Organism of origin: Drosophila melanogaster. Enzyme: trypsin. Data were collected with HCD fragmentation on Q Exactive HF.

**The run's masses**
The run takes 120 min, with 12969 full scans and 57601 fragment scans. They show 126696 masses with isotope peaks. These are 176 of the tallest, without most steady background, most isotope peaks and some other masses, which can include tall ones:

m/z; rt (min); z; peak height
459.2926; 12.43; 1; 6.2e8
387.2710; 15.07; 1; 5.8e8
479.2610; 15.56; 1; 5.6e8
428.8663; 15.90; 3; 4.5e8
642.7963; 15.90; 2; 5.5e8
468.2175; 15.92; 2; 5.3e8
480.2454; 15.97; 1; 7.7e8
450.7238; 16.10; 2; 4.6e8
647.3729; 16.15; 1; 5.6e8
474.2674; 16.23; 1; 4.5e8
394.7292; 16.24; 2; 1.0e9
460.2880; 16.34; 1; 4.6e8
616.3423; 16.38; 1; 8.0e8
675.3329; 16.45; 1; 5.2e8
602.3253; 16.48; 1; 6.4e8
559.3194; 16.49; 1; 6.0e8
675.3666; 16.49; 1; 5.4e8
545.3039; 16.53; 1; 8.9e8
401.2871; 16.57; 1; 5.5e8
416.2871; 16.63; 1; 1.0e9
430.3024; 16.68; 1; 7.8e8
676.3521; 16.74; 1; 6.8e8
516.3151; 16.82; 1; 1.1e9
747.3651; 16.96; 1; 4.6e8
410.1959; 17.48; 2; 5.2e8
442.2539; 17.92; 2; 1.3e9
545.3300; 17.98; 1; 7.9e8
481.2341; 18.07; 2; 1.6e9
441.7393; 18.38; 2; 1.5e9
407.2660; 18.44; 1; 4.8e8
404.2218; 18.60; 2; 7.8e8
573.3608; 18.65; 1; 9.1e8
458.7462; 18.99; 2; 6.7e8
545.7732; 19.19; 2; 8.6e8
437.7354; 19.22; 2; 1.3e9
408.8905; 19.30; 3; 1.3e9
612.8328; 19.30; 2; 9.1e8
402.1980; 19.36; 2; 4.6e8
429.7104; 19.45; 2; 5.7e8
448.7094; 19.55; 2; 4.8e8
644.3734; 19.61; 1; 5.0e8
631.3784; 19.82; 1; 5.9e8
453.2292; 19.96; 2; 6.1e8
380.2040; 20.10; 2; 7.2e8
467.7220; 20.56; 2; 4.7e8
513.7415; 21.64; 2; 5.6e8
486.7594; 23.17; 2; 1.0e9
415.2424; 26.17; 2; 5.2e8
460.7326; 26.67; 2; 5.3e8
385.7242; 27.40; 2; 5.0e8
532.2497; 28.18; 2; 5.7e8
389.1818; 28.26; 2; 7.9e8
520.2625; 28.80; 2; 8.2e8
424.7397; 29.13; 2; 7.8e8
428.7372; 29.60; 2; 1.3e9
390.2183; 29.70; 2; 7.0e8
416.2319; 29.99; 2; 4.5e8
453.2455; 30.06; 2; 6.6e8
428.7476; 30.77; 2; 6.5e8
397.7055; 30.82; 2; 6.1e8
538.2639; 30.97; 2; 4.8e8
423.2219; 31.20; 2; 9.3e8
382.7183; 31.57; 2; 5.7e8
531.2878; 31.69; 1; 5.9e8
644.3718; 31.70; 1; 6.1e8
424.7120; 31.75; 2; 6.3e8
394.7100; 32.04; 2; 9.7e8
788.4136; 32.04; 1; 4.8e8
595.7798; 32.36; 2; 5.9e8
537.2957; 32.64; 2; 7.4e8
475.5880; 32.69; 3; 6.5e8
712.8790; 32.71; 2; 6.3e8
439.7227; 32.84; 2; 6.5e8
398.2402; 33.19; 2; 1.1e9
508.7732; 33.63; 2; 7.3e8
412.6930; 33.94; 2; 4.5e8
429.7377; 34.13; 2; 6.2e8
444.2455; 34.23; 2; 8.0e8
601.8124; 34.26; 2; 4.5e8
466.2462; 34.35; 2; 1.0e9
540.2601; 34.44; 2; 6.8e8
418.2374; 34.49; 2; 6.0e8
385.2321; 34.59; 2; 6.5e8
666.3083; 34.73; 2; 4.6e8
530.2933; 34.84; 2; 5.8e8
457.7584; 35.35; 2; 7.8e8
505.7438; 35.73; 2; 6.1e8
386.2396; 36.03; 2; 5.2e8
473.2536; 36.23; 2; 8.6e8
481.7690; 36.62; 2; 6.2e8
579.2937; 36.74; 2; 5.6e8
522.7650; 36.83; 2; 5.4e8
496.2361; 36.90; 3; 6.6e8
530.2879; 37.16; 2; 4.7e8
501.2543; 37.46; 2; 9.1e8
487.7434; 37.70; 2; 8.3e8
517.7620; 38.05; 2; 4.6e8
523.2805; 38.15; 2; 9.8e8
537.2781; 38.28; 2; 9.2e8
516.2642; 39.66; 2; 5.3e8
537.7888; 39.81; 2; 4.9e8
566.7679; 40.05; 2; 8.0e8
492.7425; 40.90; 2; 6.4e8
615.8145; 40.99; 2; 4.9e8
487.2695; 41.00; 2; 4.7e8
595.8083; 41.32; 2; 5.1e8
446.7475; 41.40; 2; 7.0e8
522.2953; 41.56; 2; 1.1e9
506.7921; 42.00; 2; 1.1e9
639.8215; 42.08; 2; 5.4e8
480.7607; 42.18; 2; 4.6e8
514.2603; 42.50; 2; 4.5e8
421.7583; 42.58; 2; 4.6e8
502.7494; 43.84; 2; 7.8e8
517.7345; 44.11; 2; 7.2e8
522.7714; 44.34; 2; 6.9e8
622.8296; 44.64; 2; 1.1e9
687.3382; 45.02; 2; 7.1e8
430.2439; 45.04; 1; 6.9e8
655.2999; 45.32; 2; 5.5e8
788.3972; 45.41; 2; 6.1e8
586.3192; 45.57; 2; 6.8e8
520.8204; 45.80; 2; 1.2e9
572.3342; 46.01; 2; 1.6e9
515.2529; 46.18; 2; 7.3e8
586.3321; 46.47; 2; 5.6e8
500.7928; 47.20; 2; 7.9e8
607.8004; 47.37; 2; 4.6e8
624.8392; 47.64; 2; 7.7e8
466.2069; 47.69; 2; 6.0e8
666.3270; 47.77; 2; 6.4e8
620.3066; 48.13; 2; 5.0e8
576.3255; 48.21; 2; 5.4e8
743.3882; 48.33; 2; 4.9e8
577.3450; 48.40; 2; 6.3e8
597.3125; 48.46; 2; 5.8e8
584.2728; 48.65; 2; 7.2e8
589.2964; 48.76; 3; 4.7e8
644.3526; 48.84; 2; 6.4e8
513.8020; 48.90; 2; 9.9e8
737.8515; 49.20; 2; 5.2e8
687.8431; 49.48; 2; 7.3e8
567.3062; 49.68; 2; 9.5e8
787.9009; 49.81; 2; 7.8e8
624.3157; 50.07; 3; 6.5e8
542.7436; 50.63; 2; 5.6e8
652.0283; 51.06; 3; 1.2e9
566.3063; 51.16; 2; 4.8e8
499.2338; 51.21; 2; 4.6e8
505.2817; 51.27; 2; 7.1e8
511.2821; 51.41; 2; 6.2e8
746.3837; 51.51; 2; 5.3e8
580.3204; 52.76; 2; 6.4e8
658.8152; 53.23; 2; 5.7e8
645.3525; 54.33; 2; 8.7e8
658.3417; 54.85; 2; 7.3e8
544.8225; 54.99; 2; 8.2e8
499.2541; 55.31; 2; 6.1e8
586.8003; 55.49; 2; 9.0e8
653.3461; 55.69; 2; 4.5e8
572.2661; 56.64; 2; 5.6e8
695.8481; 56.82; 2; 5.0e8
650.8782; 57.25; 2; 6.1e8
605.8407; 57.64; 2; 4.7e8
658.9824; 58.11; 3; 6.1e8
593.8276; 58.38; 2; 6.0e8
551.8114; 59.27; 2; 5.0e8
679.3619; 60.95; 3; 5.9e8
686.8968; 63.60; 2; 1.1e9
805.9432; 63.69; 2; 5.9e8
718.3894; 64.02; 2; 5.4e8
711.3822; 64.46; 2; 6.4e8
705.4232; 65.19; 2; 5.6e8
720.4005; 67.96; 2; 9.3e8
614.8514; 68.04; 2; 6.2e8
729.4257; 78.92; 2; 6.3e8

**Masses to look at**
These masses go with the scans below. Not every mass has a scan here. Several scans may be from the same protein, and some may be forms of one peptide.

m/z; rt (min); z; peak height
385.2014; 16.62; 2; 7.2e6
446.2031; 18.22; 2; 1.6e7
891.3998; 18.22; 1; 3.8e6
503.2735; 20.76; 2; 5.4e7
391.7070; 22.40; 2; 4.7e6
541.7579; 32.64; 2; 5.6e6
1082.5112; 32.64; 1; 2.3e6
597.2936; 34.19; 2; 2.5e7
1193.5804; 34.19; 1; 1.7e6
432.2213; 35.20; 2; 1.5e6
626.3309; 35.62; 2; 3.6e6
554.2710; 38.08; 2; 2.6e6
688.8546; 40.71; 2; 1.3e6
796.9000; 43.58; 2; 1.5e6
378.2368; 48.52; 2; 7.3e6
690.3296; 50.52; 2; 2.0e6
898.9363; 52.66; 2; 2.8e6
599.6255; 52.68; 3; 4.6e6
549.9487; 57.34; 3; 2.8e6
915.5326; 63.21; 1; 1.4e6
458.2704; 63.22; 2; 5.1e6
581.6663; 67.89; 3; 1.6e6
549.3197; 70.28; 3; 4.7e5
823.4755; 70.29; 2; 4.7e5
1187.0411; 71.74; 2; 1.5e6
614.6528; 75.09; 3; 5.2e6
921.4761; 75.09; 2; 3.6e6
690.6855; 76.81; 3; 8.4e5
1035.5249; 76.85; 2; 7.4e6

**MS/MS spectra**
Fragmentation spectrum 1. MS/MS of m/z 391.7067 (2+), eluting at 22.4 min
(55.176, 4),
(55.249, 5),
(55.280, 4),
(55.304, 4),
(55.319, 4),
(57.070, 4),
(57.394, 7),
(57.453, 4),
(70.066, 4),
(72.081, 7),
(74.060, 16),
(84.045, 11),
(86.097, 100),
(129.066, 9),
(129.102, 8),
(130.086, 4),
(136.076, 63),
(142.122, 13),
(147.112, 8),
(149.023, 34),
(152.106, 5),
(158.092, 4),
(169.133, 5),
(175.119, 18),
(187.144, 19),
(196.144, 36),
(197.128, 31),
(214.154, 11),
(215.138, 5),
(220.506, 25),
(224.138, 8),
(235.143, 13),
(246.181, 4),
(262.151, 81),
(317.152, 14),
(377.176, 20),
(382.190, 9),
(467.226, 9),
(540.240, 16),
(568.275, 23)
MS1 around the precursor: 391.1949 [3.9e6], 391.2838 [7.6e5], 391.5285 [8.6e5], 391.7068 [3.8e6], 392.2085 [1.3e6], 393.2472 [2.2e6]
Assignments: no assignments
Assignment: no peptide assigned

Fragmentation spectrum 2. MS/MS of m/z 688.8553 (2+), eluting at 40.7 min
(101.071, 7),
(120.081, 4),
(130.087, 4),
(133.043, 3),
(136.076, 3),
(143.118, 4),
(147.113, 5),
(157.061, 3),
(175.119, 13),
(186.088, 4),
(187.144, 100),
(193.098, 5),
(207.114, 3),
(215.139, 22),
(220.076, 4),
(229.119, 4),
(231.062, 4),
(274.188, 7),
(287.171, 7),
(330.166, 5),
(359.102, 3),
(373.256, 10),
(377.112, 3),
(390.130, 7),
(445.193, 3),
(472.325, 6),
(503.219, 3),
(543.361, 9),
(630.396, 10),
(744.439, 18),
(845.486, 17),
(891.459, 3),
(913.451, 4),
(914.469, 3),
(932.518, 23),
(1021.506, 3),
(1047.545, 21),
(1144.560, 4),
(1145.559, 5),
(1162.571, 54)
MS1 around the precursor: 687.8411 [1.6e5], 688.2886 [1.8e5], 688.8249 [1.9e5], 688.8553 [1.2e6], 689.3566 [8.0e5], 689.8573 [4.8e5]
Assignments:
- y1, 175.12
- y2, 274.19
- y3, 373.26
- y4, 472.33
- y5, 543.36
- y6, 630.40
- y7, 744.44
- y8, 845.49
- y9, 932.52
- y10, 1047.55
- y11, 1162.57
- b2, 215.14
- b3, 330.17
- b4, 445.19
- y11-H2O, 1144.56
- a2, 187.14
- internal-LD, 229.12
- internal-DD, 231.06
Assignment: TLDDSTNSAVVVR
Confidence: confident
Lower-ranked matches: -

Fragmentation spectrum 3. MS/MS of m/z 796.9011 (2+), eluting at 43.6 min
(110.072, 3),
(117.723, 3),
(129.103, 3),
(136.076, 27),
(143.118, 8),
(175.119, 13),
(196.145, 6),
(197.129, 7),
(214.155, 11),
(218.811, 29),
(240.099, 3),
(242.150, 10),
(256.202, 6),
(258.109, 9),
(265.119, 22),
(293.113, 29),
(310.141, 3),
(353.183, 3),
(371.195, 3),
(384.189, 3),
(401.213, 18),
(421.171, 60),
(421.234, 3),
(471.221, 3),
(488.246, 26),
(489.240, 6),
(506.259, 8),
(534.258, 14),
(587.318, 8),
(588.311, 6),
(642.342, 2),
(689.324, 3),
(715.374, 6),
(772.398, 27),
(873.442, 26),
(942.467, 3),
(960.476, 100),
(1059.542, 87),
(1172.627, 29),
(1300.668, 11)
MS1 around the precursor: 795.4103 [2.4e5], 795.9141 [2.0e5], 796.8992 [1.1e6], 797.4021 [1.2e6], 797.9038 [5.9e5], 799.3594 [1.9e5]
Assignments:
- y1, 175.12
- y3, 401.21
- y4, 488.25
- y5, 587.32
- y6, 715.37
- y7, 772.40
- y8, 873.44
- y9, 960.48
- y10, 1059.54
- y11, 1172.63
- b2, 293.11
- b3, 421.17
- b4, 534.26
- y3-NH3, 384.19
- y4-NH3, 471.22
- y9-H2O, 942.47
- a2, 265.12
- a4, 506.26
- internal-QI-CO, 214.16
- internal-EQ-H2O, 240.10
- internal-QI, 242.15
- internal-EQ, 258.11
- internal-EQI-H2O, 353.18
- internal-EQI, 371.20
- Y immonium, 136.08
Assignment: YEQIVSTGQVSPER
Confidence: confident
Lower-ranked matches: -

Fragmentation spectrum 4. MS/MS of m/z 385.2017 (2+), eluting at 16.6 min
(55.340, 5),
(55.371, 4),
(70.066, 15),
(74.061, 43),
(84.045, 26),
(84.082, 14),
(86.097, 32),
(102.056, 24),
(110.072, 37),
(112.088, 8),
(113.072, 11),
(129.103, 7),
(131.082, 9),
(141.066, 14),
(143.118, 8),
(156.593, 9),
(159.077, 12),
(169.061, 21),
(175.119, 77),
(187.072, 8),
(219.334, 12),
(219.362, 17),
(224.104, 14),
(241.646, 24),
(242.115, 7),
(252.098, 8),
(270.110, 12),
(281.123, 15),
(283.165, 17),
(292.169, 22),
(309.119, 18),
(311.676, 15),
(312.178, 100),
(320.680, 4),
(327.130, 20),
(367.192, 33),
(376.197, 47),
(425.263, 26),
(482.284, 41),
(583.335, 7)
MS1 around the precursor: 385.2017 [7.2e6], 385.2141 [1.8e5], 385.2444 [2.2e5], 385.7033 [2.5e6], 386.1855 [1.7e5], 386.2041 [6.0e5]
Assignments:
- y1, 175.12
- y2, 312.18
- y3, 425.26
- y4, 482.28
- y4++, 241.65
- y5, 583.34
- y5++, 292.17
- y6++, 320.68
- b2, 187.07
- y5-H2O++, 283.17
- y6-H2O++, 311.68
- b2-H2O, 169.06
- b3-H2O, 270.11
- b4-H2O, 327.13
- a1, 102.06
- a2, 159.08
- prec-H2O++, 376.20
- T immonium, 74.06
- E-H2O immonium, 84.05
- L/I immonium, 86.10
- H immonium, 110.07
- R-NH3 immonium, 112.09
Assignment: EGTGLHR
Confidence: confident
Lower-ranked matches: -

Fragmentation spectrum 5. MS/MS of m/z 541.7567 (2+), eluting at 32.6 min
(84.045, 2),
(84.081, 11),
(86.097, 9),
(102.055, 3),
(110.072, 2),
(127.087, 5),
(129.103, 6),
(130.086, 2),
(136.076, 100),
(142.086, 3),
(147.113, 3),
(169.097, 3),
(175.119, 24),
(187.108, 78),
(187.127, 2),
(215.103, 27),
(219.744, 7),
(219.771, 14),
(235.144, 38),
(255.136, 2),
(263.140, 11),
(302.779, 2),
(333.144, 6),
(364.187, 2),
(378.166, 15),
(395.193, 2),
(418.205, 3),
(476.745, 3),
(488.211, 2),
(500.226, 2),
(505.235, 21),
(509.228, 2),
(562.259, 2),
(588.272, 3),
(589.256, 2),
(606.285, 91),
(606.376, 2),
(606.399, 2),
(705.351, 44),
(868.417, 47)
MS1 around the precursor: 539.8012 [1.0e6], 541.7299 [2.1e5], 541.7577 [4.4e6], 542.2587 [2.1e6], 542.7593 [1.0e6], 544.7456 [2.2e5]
Assignments:
- y1, 175.12
- y3, 418.21
- y4, 505.24
- y5, 606.29
- y6, 705.35
- y7, 868.42
- b2, 215.10
- b3, 378.17
- y4-NH3, 488.21
- y5-H2O, 588.27
- y5-NH3, 589.26
- a2, 187.11
- internal-VY-CO, 235.14
- internal-VY, 263.14
- internal-YVT, 364.19
- Q-NH3 immonium, 84.05
- Y immonium, 136.08
Assignment: DVYVTSQDR
Confidence: fairly confident
Lower-ranked matches: -

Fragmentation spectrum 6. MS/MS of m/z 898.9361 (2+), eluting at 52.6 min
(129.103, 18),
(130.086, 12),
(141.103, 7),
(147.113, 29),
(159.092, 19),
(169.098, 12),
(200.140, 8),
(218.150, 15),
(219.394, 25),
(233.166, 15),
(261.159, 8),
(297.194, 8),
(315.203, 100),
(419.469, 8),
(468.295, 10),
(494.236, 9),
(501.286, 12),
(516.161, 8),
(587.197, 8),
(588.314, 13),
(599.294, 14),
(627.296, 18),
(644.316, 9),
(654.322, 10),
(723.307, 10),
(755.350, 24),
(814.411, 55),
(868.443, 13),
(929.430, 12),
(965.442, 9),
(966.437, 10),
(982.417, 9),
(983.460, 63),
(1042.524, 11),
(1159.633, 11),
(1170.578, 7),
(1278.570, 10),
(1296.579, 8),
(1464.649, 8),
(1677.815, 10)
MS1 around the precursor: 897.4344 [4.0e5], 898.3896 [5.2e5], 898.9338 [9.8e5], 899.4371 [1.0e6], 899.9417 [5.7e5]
Assignments:
- y1, 147.11
- y2, 218.15
- y3, 315.20
- y4, 501.29
- y5, 588.31
- y7, 814.41
- y8, 929.43
- y9, 1042.52
- y10, 1170.58
- y11++, 654.32
- b2, 261.16
- b5, 627.30
- b6, 755.35
- b7, 868.44
- b8, 983.46
- b11, 1296.58
- y1-H2O, 129.10
- y1-NH3, 130.09
- y2-H2O, 200.14
- y3-H2O, 297.19
- b8-H2O, 965.44
- b8-NH3, 966.44
- b11-H2O, 1278.57
- b12-H2O, 1464.65
- a2, 233.17
- a5, 599.29
- internal-PA-CO, 141.10
- internal-PA, 169.10
- internal-DHQL, 494.24
- W immonium, 159.09
Assignment: FINDHQLDPESWPAK
Confidence: confident
Lower-ranked matches: -

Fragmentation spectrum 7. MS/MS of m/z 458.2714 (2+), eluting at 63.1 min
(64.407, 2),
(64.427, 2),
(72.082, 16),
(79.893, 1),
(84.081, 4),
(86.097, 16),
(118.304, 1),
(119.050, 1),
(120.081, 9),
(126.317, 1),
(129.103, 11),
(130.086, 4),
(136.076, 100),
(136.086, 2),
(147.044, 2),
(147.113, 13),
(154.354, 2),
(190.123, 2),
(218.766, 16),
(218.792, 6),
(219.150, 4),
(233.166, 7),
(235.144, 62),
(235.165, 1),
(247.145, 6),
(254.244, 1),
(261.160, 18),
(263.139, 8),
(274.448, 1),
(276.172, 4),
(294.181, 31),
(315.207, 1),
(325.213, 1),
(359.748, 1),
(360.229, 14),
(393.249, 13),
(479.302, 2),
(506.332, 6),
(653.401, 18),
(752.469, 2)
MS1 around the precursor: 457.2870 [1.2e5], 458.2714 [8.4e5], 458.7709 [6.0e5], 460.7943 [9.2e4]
Assignments:
- y1, 147.11
- y2, 294.18
- y3, 393.25
- y4, 506.33
- y5, 653.40
- y6, 752.47
- b2, 263.14
- y1-H2O, 129.10
- y1-NH3, 130.09
- y2-H2O, 276.17
- a2, 235.14
- internal-VF-CO, 219.15
- internal-FL-CO, 233.17
- internal-VF, 247.15
- internal-FL, 261.16
- internal-VFL, 360.23
- V immonium, 72.08
- K-NH3 immonium, 84.08
- L/I immonium, 86.10
- F immonium, 120.08
- Y immonium, 136.08
Assignment: YVFLVFK
Confidence: confident
Lower-ranked matches: -

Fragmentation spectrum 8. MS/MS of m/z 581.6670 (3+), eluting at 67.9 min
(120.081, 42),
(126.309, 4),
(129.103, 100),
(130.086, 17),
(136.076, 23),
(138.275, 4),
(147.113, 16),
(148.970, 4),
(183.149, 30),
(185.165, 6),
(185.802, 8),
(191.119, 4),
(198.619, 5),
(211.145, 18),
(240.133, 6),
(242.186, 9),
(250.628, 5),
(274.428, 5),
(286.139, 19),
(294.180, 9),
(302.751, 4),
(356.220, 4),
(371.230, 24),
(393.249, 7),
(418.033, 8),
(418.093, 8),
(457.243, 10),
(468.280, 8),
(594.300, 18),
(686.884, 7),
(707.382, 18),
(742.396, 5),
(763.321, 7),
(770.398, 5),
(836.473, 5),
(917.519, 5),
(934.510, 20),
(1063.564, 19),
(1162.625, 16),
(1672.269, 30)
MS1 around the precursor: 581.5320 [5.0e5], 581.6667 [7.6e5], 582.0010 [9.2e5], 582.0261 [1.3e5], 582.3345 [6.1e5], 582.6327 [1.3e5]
Assignments:
- y1, 147.11
- y2, 294.18
- y3, 457.24
- y4, 594.30
- y5, 707.38
- y7, 934.51
- y8, 1063.56
- y9, 1162.63
- y11++, 686.88
- b2, 242.19
- b3, 371.23
- b4, 468.28
- y1-H2O, 129.10
- y1-NH3, 130.09
- y12-H2O++, 742.40
- internal-PL-CO, 183.15
- internal-PL, 211.15
- F immonium, 120.08
- Y immonium, 136.08
Assignment: LKEPLVENILHYFK
Confidence: confident
Lower-ranked matches: -

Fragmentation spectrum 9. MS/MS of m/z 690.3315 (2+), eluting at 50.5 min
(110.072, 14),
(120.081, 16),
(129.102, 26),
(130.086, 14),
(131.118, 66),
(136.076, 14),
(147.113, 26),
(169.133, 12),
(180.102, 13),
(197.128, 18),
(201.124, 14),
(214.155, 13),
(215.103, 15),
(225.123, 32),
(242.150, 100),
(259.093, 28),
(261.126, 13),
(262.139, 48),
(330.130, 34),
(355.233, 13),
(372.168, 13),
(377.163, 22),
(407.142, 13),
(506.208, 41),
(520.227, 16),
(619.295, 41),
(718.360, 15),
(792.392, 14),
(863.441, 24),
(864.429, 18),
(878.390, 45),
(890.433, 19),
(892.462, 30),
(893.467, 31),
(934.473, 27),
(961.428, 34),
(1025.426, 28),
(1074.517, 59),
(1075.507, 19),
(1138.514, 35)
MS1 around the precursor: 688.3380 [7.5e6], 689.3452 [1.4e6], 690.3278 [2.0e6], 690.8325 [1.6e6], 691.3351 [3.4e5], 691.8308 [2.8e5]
Assignments:
- y1, 147.11
- y2, 262.14
- y3, 377.16
- y4, 506.21
- y5, 619.30
- y6, 718.36
- y7, 878.39
- y8, 1025.43
- y9, 1138.51
- b2, 242.15
- b3, 355.23
- y1-H2O, 129.10
- y1-NH3, 130.09
- y8-CH4SO, 961.43
- y9-CH4SO, 1074.52
- b2-NH3, 225.12
- a2, 214.16
- internal-IM(+15.99), 261.13
- internal-M(+15.99)C(+57.02)V, 407.14
- internal-IM(+15.99)C(+57.02)V, 520.23
Assignment: LQIM(+15.99)C(+57.02)VIEDDK
Confidence: confident
Lower-ranked matches: -

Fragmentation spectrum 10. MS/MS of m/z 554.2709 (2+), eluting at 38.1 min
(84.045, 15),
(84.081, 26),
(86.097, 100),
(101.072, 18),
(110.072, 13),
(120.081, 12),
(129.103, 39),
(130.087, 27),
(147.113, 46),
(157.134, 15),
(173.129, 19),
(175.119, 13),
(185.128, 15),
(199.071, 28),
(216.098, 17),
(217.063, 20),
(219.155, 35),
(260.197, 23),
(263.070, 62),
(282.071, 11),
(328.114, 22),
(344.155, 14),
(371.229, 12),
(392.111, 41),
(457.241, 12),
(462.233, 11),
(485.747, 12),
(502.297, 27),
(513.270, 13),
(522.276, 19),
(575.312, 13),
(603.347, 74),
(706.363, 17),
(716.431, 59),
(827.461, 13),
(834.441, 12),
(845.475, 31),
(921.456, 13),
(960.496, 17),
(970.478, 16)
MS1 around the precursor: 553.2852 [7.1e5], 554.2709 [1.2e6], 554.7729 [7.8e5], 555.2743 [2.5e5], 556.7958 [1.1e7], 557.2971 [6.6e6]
Assignments:
- y1, 147.11
- y7, 845.48
- y8, 960.50
- b2, 263.07
- y1-H2O, 129.10
- y1-NH3, 130.09
- y7-H2O, 827.46
- b2-CH4SO, 199.07
- prec-CH4SO++, 522.28
- E-H2O immonium, 84.05
- K-NH3 immonium, 84.08
- L/I immonium, 86.10
Assignment: M(+15.99)DKNLDEVK
Confidence: leaning
Lower-ranked matches: -

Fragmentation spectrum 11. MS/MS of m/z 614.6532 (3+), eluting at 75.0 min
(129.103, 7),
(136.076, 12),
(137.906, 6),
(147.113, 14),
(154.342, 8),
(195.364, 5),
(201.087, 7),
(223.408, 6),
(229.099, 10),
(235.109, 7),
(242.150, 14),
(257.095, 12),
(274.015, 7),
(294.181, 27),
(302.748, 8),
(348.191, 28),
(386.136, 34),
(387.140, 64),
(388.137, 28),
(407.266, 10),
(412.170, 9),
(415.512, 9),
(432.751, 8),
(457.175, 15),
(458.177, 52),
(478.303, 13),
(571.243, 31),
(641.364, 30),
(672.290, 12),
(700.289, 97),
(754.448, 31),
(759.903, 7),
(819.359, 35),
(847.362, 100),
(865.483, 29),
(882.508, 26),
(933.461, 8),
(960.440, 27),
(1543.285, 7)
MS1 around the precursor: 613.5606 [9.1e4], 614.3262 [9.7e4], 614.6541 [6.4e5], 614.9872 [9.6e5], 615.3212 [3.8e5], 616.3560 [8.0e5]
Assignments:
- y1, 147.11
- y2, 294.18
- y3, 407.27
- y4, 478.30
- y5, 641.36
- y6, 754.45
- y7, 882.51
- b5, 571.24
- b6, 700.29
- b7, 847.36
- b8, 960.44
- y1-H2O, 129.10
- y7-NH3, 865.48
- a6, 672.29
- a7, 819.36
- internal-YA, 235.11
- internal-LQ, 242.15
- internal-LYA, 348.19
- Y immonium, 136.08
Assignment: RPSDDEFLQLYALFK
Confidence: confident
Lower-ranked matches: -

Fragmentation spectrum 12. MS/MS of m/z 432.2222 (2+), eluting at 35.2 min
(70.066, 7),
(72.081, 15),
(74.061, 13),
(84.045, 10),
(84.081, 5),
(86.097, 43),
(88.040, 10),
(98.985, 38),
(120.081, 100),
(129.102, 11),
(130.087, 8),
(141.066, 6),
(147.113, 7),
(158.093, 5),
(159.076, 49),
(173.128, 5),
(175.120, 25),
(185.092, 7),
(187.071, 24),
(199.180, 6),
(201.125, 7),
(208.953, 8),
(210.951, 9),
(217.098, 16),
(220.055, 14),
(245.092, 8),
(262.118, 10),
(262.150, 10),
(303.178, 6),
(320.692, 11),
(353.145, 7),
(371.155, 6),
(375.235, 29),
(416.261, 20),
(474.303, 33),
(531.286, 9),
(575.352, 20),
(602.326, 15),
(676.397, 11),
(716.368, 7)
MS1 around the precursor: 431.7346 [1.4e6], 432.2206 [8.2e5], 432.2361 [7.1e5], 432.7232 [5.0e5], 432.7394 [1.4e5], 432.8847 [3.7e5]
Assignments:
- y1, 175.12
- y2, 303.18
- y3, 416.26
- y4, 531.29
- y5, 602.33
- y6, 716.37
- b2, 262.12
- y1-NH3, 158.09
- b2-NH3, 245.09
- Q-NH3 immonium, 84.05
- L/I immonium, 86.10
- D immonium, 88.04
- F immonium, 120.08
Assignment: FNADLQR
Confidence: confident
Lower-ranked matches: -

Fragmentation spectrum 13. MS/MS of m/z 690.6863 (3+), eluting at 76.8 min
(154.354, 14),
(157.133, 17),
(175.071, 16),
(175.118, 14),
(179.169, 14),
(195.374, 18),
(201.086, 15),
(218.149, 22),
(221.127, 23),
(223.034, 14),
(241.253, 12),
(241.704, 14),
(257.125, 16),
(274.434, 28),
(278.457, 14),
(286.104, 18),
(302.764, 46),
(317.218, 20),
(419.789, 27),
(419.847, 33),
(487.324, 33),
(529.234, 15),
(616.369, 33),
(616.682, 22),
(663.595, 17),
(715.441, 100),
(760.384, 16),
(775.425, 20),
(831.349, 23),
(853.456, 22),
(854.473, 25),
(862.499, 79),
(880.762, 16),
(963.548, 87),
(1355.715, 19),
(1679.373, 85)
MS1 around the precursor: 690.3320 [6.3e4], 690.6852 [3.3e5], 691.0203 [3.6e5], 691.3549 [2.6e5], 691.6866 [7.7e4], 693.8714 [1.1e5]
Assignments:
- y2, 218.15
- y3, 317.22
- y5, 487.32
- y6, 616.37
- y7, 715.44
- y8, 862.50
- y9, 963.55
- b2, 175.07
- b8, 831.35
- b3-H2O, 286.10
- internal-EA, 201.09
- internal-QQ, 257.13
Assignment: SSEAAQQEYITFVEGLVAK
Confidence: confident
Lower-ranked matches: -

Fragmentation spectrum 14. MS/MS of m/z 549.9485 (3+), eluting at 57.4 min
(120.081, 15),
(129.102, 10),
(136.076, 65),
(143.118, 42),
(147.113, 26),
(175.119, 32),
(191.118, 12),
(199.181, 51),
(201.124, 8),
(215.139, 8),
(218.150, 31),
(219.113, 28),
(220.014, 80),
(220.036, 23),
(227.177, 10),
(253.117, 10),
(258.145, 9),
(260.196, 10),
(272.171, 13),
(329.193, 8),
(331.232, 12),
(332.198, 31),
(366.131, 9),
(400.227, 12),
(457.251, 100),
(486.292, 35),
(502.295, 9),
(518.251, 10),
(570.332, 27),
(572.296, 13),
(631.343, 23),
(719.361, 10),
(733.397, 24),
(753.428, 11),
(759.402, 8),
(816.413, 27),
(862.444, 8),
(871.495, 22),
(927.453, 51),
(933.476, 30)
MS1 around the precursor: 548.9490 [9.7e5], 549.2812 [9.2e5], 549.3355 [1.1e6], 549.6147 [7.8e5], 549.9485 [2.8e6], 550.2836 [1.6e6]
Assignments:
- y1, 175.12
- y2, 272.17
- y3, 329.19
- y4, 400.23
- y5, 457.25
- y6, 570.33
- y7, 733.40
- y8, 862.44
- y9, 933.48
- Y immonium, 136.08
Assignment: VSEGQTIAEYIGAGPR
Confidence: confident
Lower-ranked matches: -

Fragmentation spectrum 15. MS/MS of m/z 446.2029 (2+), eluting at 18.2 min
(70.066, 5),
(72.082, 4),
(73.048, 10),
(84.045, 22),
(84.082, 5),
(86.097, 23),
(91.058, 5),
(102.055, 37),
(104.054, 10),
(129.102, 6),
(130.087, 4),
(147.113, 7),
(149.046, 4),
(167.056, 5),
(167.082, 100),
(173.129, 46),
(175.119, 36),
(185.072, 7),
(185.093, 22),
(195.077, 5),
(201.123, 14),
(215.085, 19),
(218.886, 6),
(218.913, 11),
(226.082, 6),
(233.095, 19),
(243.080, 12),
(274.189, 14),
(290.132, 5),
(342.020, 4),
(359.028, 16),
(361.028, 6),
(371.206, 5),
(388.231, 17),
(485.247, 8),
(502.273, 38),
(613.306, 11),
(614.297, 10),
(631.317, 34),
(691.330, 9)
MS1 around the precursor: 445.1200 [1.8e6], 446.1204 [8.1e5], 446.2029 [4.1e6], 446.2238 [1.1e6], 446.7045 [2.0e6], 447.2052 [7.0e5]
Assignments:
- y1, 175.12
- y2, 274.19
- y3, 388.23
- y4, 502.27
- y5, 631.32
- y3-NH3, 371.21
- y4-NH3, 485.25
- y5-H2O, 613.31
- b2-H2O, 243.08
- a1, 102.06
- a2, 233.10
- V immonium, 72.08
- E-H2O immonium, 84.05
- M immonium, 104.05
Assignment: EMENNVR
Confidence: confident
Lower-ranked matches: -

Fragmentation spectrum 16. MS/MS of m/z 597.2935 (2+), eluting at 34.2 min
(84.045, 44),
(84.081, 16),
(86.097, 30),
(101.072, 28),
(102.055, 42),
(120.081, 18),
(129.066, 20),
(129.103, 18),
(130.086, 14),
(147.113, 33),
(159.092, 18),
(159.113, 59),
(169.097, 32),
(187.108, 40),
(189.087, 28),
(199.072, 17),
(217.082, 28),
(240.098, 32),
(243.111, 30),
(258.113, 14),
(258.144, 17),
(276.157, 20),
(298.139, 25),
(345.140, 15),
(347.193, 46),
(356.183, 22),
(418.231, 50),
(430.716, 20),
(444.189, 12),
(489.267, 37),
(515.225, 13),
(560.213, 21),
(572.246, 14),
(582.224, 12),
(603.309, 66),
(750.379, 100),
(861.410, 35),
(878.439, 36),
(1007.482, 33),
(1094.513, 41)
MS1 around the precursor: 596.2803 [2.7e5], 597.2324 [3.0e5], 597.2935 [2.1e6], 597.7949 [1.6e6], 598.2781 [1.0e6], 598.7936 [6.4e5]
Assignments:
- y1, 147.11
- y2, 276.16
- y3, 347.19
- y4, 418.23
- y5, 489.27
- y6, 603.31
- y7, 750.38
- y8, 878.44
- y9, 1007.48
- y10, 1094.51
- b2, 187.11
- y1-H2O, 129.10
- y1-NH3, 130.09
- y2-H2O, 258.14
- y8-NH3, 861.41
- y8-H2O++, 430.72
- b2-H2O, 169.10
- b3-H2O, 298.14
- a2, 159.11
- internal-SE-CO, 189.09
- internal-SE-H2O, 199.07
- internal-SE, 217.08
- internal-SEQ, 345.14
- E-H2O immonium, 84.05
- K-NH3 immonium, 84.08
- Q immonium, 101.07
- E immonium, 102.06
- F immonium, 120.08
Assignment: VSEQFNAAAEK
Confidence: confident
Lower-ranked matches: -

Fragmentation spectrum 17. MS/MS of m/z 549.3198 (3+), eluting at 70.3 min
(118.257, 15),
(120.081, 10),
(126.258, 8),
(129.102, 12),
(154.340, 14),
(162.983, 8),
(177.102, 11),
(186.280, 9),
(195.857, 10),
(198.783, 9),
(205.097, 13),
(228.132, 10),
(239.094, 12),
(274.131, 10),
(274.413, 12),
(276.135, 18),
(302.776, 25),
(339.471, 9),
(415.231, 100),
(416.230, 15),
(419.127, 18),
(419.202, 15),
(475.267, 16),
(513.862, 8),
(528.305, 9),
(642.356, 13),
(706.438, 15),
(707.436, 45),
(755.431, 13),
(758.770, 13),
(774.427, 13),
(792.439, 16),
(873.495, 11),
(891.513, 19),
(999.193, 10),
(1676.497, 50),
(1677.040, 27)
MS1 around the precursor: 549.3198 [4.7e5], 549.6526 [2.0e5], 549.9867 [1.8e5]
Assignments:
- y4, 415.23
- y5, 528.31
- y6, 642.36
- y7, 755.43
- b6, 792.44
- b7, 891.51
- y1-H2O, 129.10
- b4-H2O, 475.27
- b6-H2O, 774.43
- b7-H2O, 873.50
Assignment: ELLHWLVINIPGNK
Confidence: fairly confident
Lower-ranked matches: -

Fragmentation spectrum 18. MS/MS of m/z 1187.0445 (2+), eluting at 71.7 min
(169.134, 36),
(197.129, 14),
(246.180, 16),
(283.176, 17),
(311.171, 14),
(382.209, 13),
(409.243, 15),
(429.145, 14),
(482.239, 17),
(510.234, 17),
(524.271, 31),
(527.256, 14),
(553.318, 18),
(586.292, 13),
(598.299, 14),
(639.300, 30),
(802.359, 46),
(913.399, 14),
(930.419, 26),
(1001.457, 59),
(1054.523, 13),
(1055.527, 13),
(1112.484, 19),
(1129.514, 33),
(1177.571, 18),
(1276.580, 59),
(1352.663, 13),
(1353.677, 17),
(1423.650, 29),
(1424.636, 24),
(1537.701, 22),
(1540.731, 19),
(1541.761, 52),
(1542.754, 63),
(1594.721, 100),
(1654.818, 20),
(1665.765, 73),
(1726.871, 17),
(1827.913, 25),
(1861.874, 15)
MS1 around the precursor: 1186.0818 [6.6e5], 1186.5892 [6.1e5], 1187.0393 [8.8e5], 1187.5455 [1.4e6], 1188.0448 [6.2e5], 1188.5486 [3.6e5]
Assignments:
- y2, 246.18
- y3, 409.24
- y4, 524.27
- y5, 639.30
- y6, 802.36
- y7, 930.42
- y8, 1001.46
- y9, 1129.51
- y10, 1276.58
- y11, 1423.65
- y12, 1537.70
- y13, 1594.72
- y14, 1665.77
- y16, 1861.87
- y7-NH3, 913.40
- y9-NH3, 1112.48
- internal-PV-CO, 169.13
- internal-PV, 197.13
- internal-GGPV, 311.17
Assignment: YSFGGPVAGNFFQAQYDDYVK
Confidence: confident
Lower-ranked matches: -

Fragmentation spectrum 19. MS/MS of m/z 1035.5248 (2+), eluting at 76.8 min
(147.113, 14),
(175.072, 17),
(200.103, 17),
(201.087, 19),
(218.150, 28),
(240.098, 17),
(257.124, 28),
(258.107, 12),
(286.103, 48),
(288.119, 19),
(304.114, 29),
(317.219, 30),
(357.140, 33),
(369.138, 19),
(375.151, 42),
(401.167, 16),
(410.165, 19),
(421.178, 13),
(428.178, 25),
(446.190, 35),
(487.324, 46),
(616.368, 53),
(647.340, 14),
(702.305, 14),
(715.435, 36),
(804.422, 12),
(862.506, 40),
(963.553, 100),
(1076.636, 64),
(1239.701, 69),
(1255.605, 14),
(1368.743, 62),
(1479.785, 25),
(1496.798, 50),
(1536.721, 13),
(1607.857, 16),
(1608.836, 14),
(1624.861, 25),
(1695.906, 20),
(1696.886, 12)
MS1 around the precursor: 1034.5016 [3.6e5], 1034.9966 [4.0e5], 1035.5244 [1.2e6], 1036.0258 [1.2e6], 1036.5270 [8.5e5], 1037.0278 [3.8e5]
The same neutral mass as scan 13, at another charge and at about the same time. Recurring here: that scan's b2, y2, y3, y5, y6, y7, y8 and y9.
Assignments:
- y1, 147.11
- y2, 218.15
- y3, 317.22
- y5, 487.32
- y6, 616.37
- y7, 715.44
- y8, 862.51
- y9, 963.55
- y10, 1076.64
- y11, 1239.70
- y12, 1368.74
- y13, 1496.80
- y14, 1624.86
- y15, 1695.91
- b2, 175.07
- b3, 304.11
- b4, 375.15
- b5, 446.19
- b7, 702.31
- y13-NH3, 1479.79
- y14-NH3++, 804.42
- b3-H2O, 286.10
- b4-H2O, 357.14
- b5-H2O, 428.18
- internal-AQ, 200.10
- internal-EA, 201.09
- internal-QE-H2O, 240.10
- internal-QQ, 257.12
- internal-QE, 258.11
- internal-SEA, 288.12
Assignment: SSEAAQQEYITFVEGLVAK
Confidence: confident
Lower-ranked matches: -

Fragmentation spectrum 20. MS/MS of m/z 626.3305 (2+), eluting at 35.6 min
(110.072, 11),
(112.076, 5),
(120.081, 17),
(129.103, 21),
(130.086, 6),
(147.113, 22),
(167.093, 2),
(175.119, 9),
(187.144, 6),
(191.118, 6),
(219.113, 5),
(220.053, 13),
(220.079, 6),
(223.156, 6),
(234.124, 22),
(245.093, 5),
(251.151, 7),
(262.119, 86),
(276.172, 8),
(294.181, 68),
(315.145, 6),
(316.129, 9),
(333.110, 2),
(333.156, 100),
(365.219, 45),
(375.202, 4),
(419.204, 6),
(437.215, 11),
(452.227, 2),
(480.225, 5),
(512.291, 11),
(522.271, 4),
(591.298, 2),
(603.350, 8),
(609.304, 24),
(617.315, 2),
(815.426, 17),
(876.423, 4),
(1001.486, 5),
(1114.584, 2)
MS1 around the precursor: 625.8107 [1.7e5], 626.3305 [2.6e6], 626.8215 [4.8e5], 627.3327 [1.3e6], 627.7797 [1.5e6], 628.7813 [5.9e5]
Assignments:
- y1, 175.12
- y2, 276.17
- y7, 815.43
- y9, 1001.49
- y10, 1114.58
- b2, 251.15
- b4, 437.22
- b4-H2O, 419.20
- b9-NH3++, 480.23
- a2, 223.16
- prec-H2O++, 617.32
- H immonium, 110.07
Assignment: HLDAQNVTPTR
Confidence: tentative
Lower-ranked matches: -

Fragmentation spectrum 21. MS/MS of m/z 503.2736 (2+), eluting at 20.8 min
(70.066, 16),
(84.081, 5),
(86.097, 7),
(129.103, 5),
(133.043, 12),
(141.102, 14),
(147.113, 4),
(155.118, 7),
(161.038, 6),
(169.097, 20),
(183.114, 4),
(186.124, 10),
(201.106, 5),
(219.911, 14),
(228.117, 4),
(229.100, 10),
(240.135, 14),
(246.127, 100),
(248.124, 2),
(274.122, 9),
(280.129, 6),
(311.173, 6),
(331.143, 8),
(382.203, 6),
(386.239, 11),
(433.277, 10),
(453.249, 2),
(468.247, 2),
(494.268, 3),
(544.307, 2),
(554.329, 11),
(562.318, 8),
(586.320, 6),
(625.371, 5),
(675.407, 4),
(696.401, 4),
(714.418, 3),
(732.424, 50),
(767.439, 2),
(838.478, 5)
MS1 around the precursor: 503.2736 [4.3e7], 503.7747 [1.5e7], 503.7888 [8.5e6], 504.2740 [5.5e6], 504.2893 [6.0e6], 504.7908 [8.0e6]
Assignments: no assignments
Assignment: none found

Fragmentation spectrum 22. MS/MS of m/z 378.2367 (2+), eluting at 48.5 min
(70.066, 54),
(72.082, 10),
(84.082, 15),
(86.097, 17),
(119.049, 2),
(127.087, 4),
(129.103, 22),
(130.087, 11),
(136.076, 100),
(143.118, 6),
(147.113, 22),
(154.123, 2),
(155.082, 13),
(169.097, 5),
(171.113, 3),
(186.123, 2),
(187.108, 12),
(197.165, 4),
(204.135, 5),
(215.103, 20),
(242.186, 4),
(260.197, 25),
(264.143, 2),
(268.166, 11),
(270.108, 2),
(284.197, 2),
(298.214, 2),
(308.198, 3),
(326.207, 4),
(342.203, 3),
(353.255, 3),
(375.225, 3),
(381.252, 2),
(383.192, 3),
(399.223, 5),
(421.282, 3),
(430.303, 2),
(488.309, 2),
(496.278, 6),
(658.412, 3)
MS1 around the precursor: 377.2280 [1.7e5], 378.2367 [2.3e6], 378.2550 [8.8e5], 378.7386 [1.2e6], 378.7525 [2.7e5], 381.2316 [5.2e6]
Assignments:
- y1, 147.11
- y2, 260.20
- y3, 375.23
- y4, 488.31
- y6, 658.41
- b2, 155.08
- b3, 268.17
- b4, 381.25
- b5, 496.28
- y1-H2O, 129.10
- y1-NH3, 130.09
- y2-H2O, 242.19
- a2, 127.09
- a4, 353.26
- internal-GL-CO, 143.12
- internal-GL, 171.11
- internal-GLL, 284.20
- internal-LLD, 342.20
- internal-GLLD, 399.22
- P immonium, 70.07
- K-NH3 immonium, 84.08
- L/I immonium, 86.10
Assignment: PGLLDLK
Confidence: fairly confident
Lower-ranked matches: -

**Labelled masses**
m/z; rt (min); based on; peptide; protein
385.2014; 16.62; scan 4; EGTGLHR; Pebp1
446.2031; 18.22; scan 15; EMENNVR; eEF1beta
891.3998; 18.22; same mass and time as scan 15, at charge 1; EMENNVR; eEF1beta
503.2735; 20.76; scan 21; not assigned; -
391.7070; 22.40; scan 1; not assigned; -
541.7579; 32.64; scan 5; DVYVTSQDR; NdufAF4
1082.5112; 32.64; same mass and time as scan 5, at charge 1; DVYVTSQDR; NdufAF4
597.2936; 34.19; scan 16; VSEQFNAAAEK; Acbp2
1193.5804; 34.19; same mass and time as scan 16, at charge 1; VSEQFNAAAEK; Acbp2
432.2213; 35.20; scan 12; FNADLQR; Dystroglycan 1 (A0A0C4DHF6)
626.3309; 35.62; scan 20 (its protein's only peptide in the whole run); HLDAQNVTPTR (uncertain); Cubitus interruptus, isoform C (H9XVL6), if the peptide is right (rests on one peptide)
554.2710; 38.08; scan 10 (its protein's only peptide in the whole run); M(+15.99)DKNLDEVK (uncertain); Uncharacterized protein (Q9VTV7), if the peptide is right (rests on one peptide)
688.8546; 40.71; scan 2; TLDDSTNSAVVVR; Dystroglycan 1 (A0A0C4DHF6)
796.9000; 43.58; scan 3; YEQIVSTGQVSPER; Methionine aminopeptidase (H1UUC3)
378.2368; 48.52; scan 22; PGLLDLK; Acbp2
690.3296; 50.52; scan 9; LQIM(+15.99)C(+57.02)VIEDDK; eEF1beta
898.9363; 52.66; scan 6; FINDHQLDPESWPAK; NdufAF4
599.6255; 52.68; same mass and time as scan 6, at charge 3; FINDHQLDPESWPAK; NdufAF4
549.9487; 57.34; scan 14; VSEGQTIAEYIGAGPR; Pebp1
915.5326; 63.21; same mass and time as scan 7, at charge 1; YVFLVFK; Pebp1
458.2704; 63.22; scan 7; YVFLVFK; Pebp1
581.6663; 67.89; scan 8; LKEPLVENILHYFK; NdufAF4
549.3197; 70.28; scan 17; ELLHWLVINIPGNK; Pebp1
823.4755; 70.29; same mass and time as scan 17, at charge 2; ELLHWLVINIPGNK; Pebp1
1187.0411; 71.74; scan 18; YSFGGPVAGNFFQAQYDDYVK; Pebp1
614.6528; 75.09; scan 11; RPSDDEFLQLYALFK; Acbp2
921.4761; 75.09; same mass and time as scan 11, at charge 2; RPSDDEFLQLYALFK; Acbp2
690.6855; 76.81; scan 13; SSEAAQQEYITFVEGLVAK; Acbp2
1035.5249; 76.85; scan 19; SSEAAQQEYITFVEGLVAK; Acbp2

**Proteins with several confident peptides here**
- Scans 2 and 12: 2 peptides of Dystroglycan 1 (Dg, A0A0C4DHF6). These scans cover residues 789-801 and 1002-1008 of its 1262 residues.
- Scans 4, 7, 14, 17 and 18: 5 peptides of LP12095p (Pebp1, Q9VD01). These scans cover residues 75-118 and 149-169 of its 176 residues.
- Scans 5, 6 and 8: 3 peptides of NADH dehydrogenase [ubiquinone] 1 alpha subcomplex assembly factor 4 (NdufAF4, Q9VH39). These scans cover residues 70-78, 134-148 and 156-169 of its 203 residues.
- Scans 9 and 15: 2 peptides of Probable elongation factor 1-beta (eEF1beta, O96827). These scans cover residues 154-160 and 184-194 of its 222 residues.
- Scans 11, 13, 16, 19 and 22: 4 peptides of Acyl-CoA-binding protein homolog (Acbp2, P42281). These scans cover residues 2-12, 19-33, 45-51 and 66-84 of its 86 residues.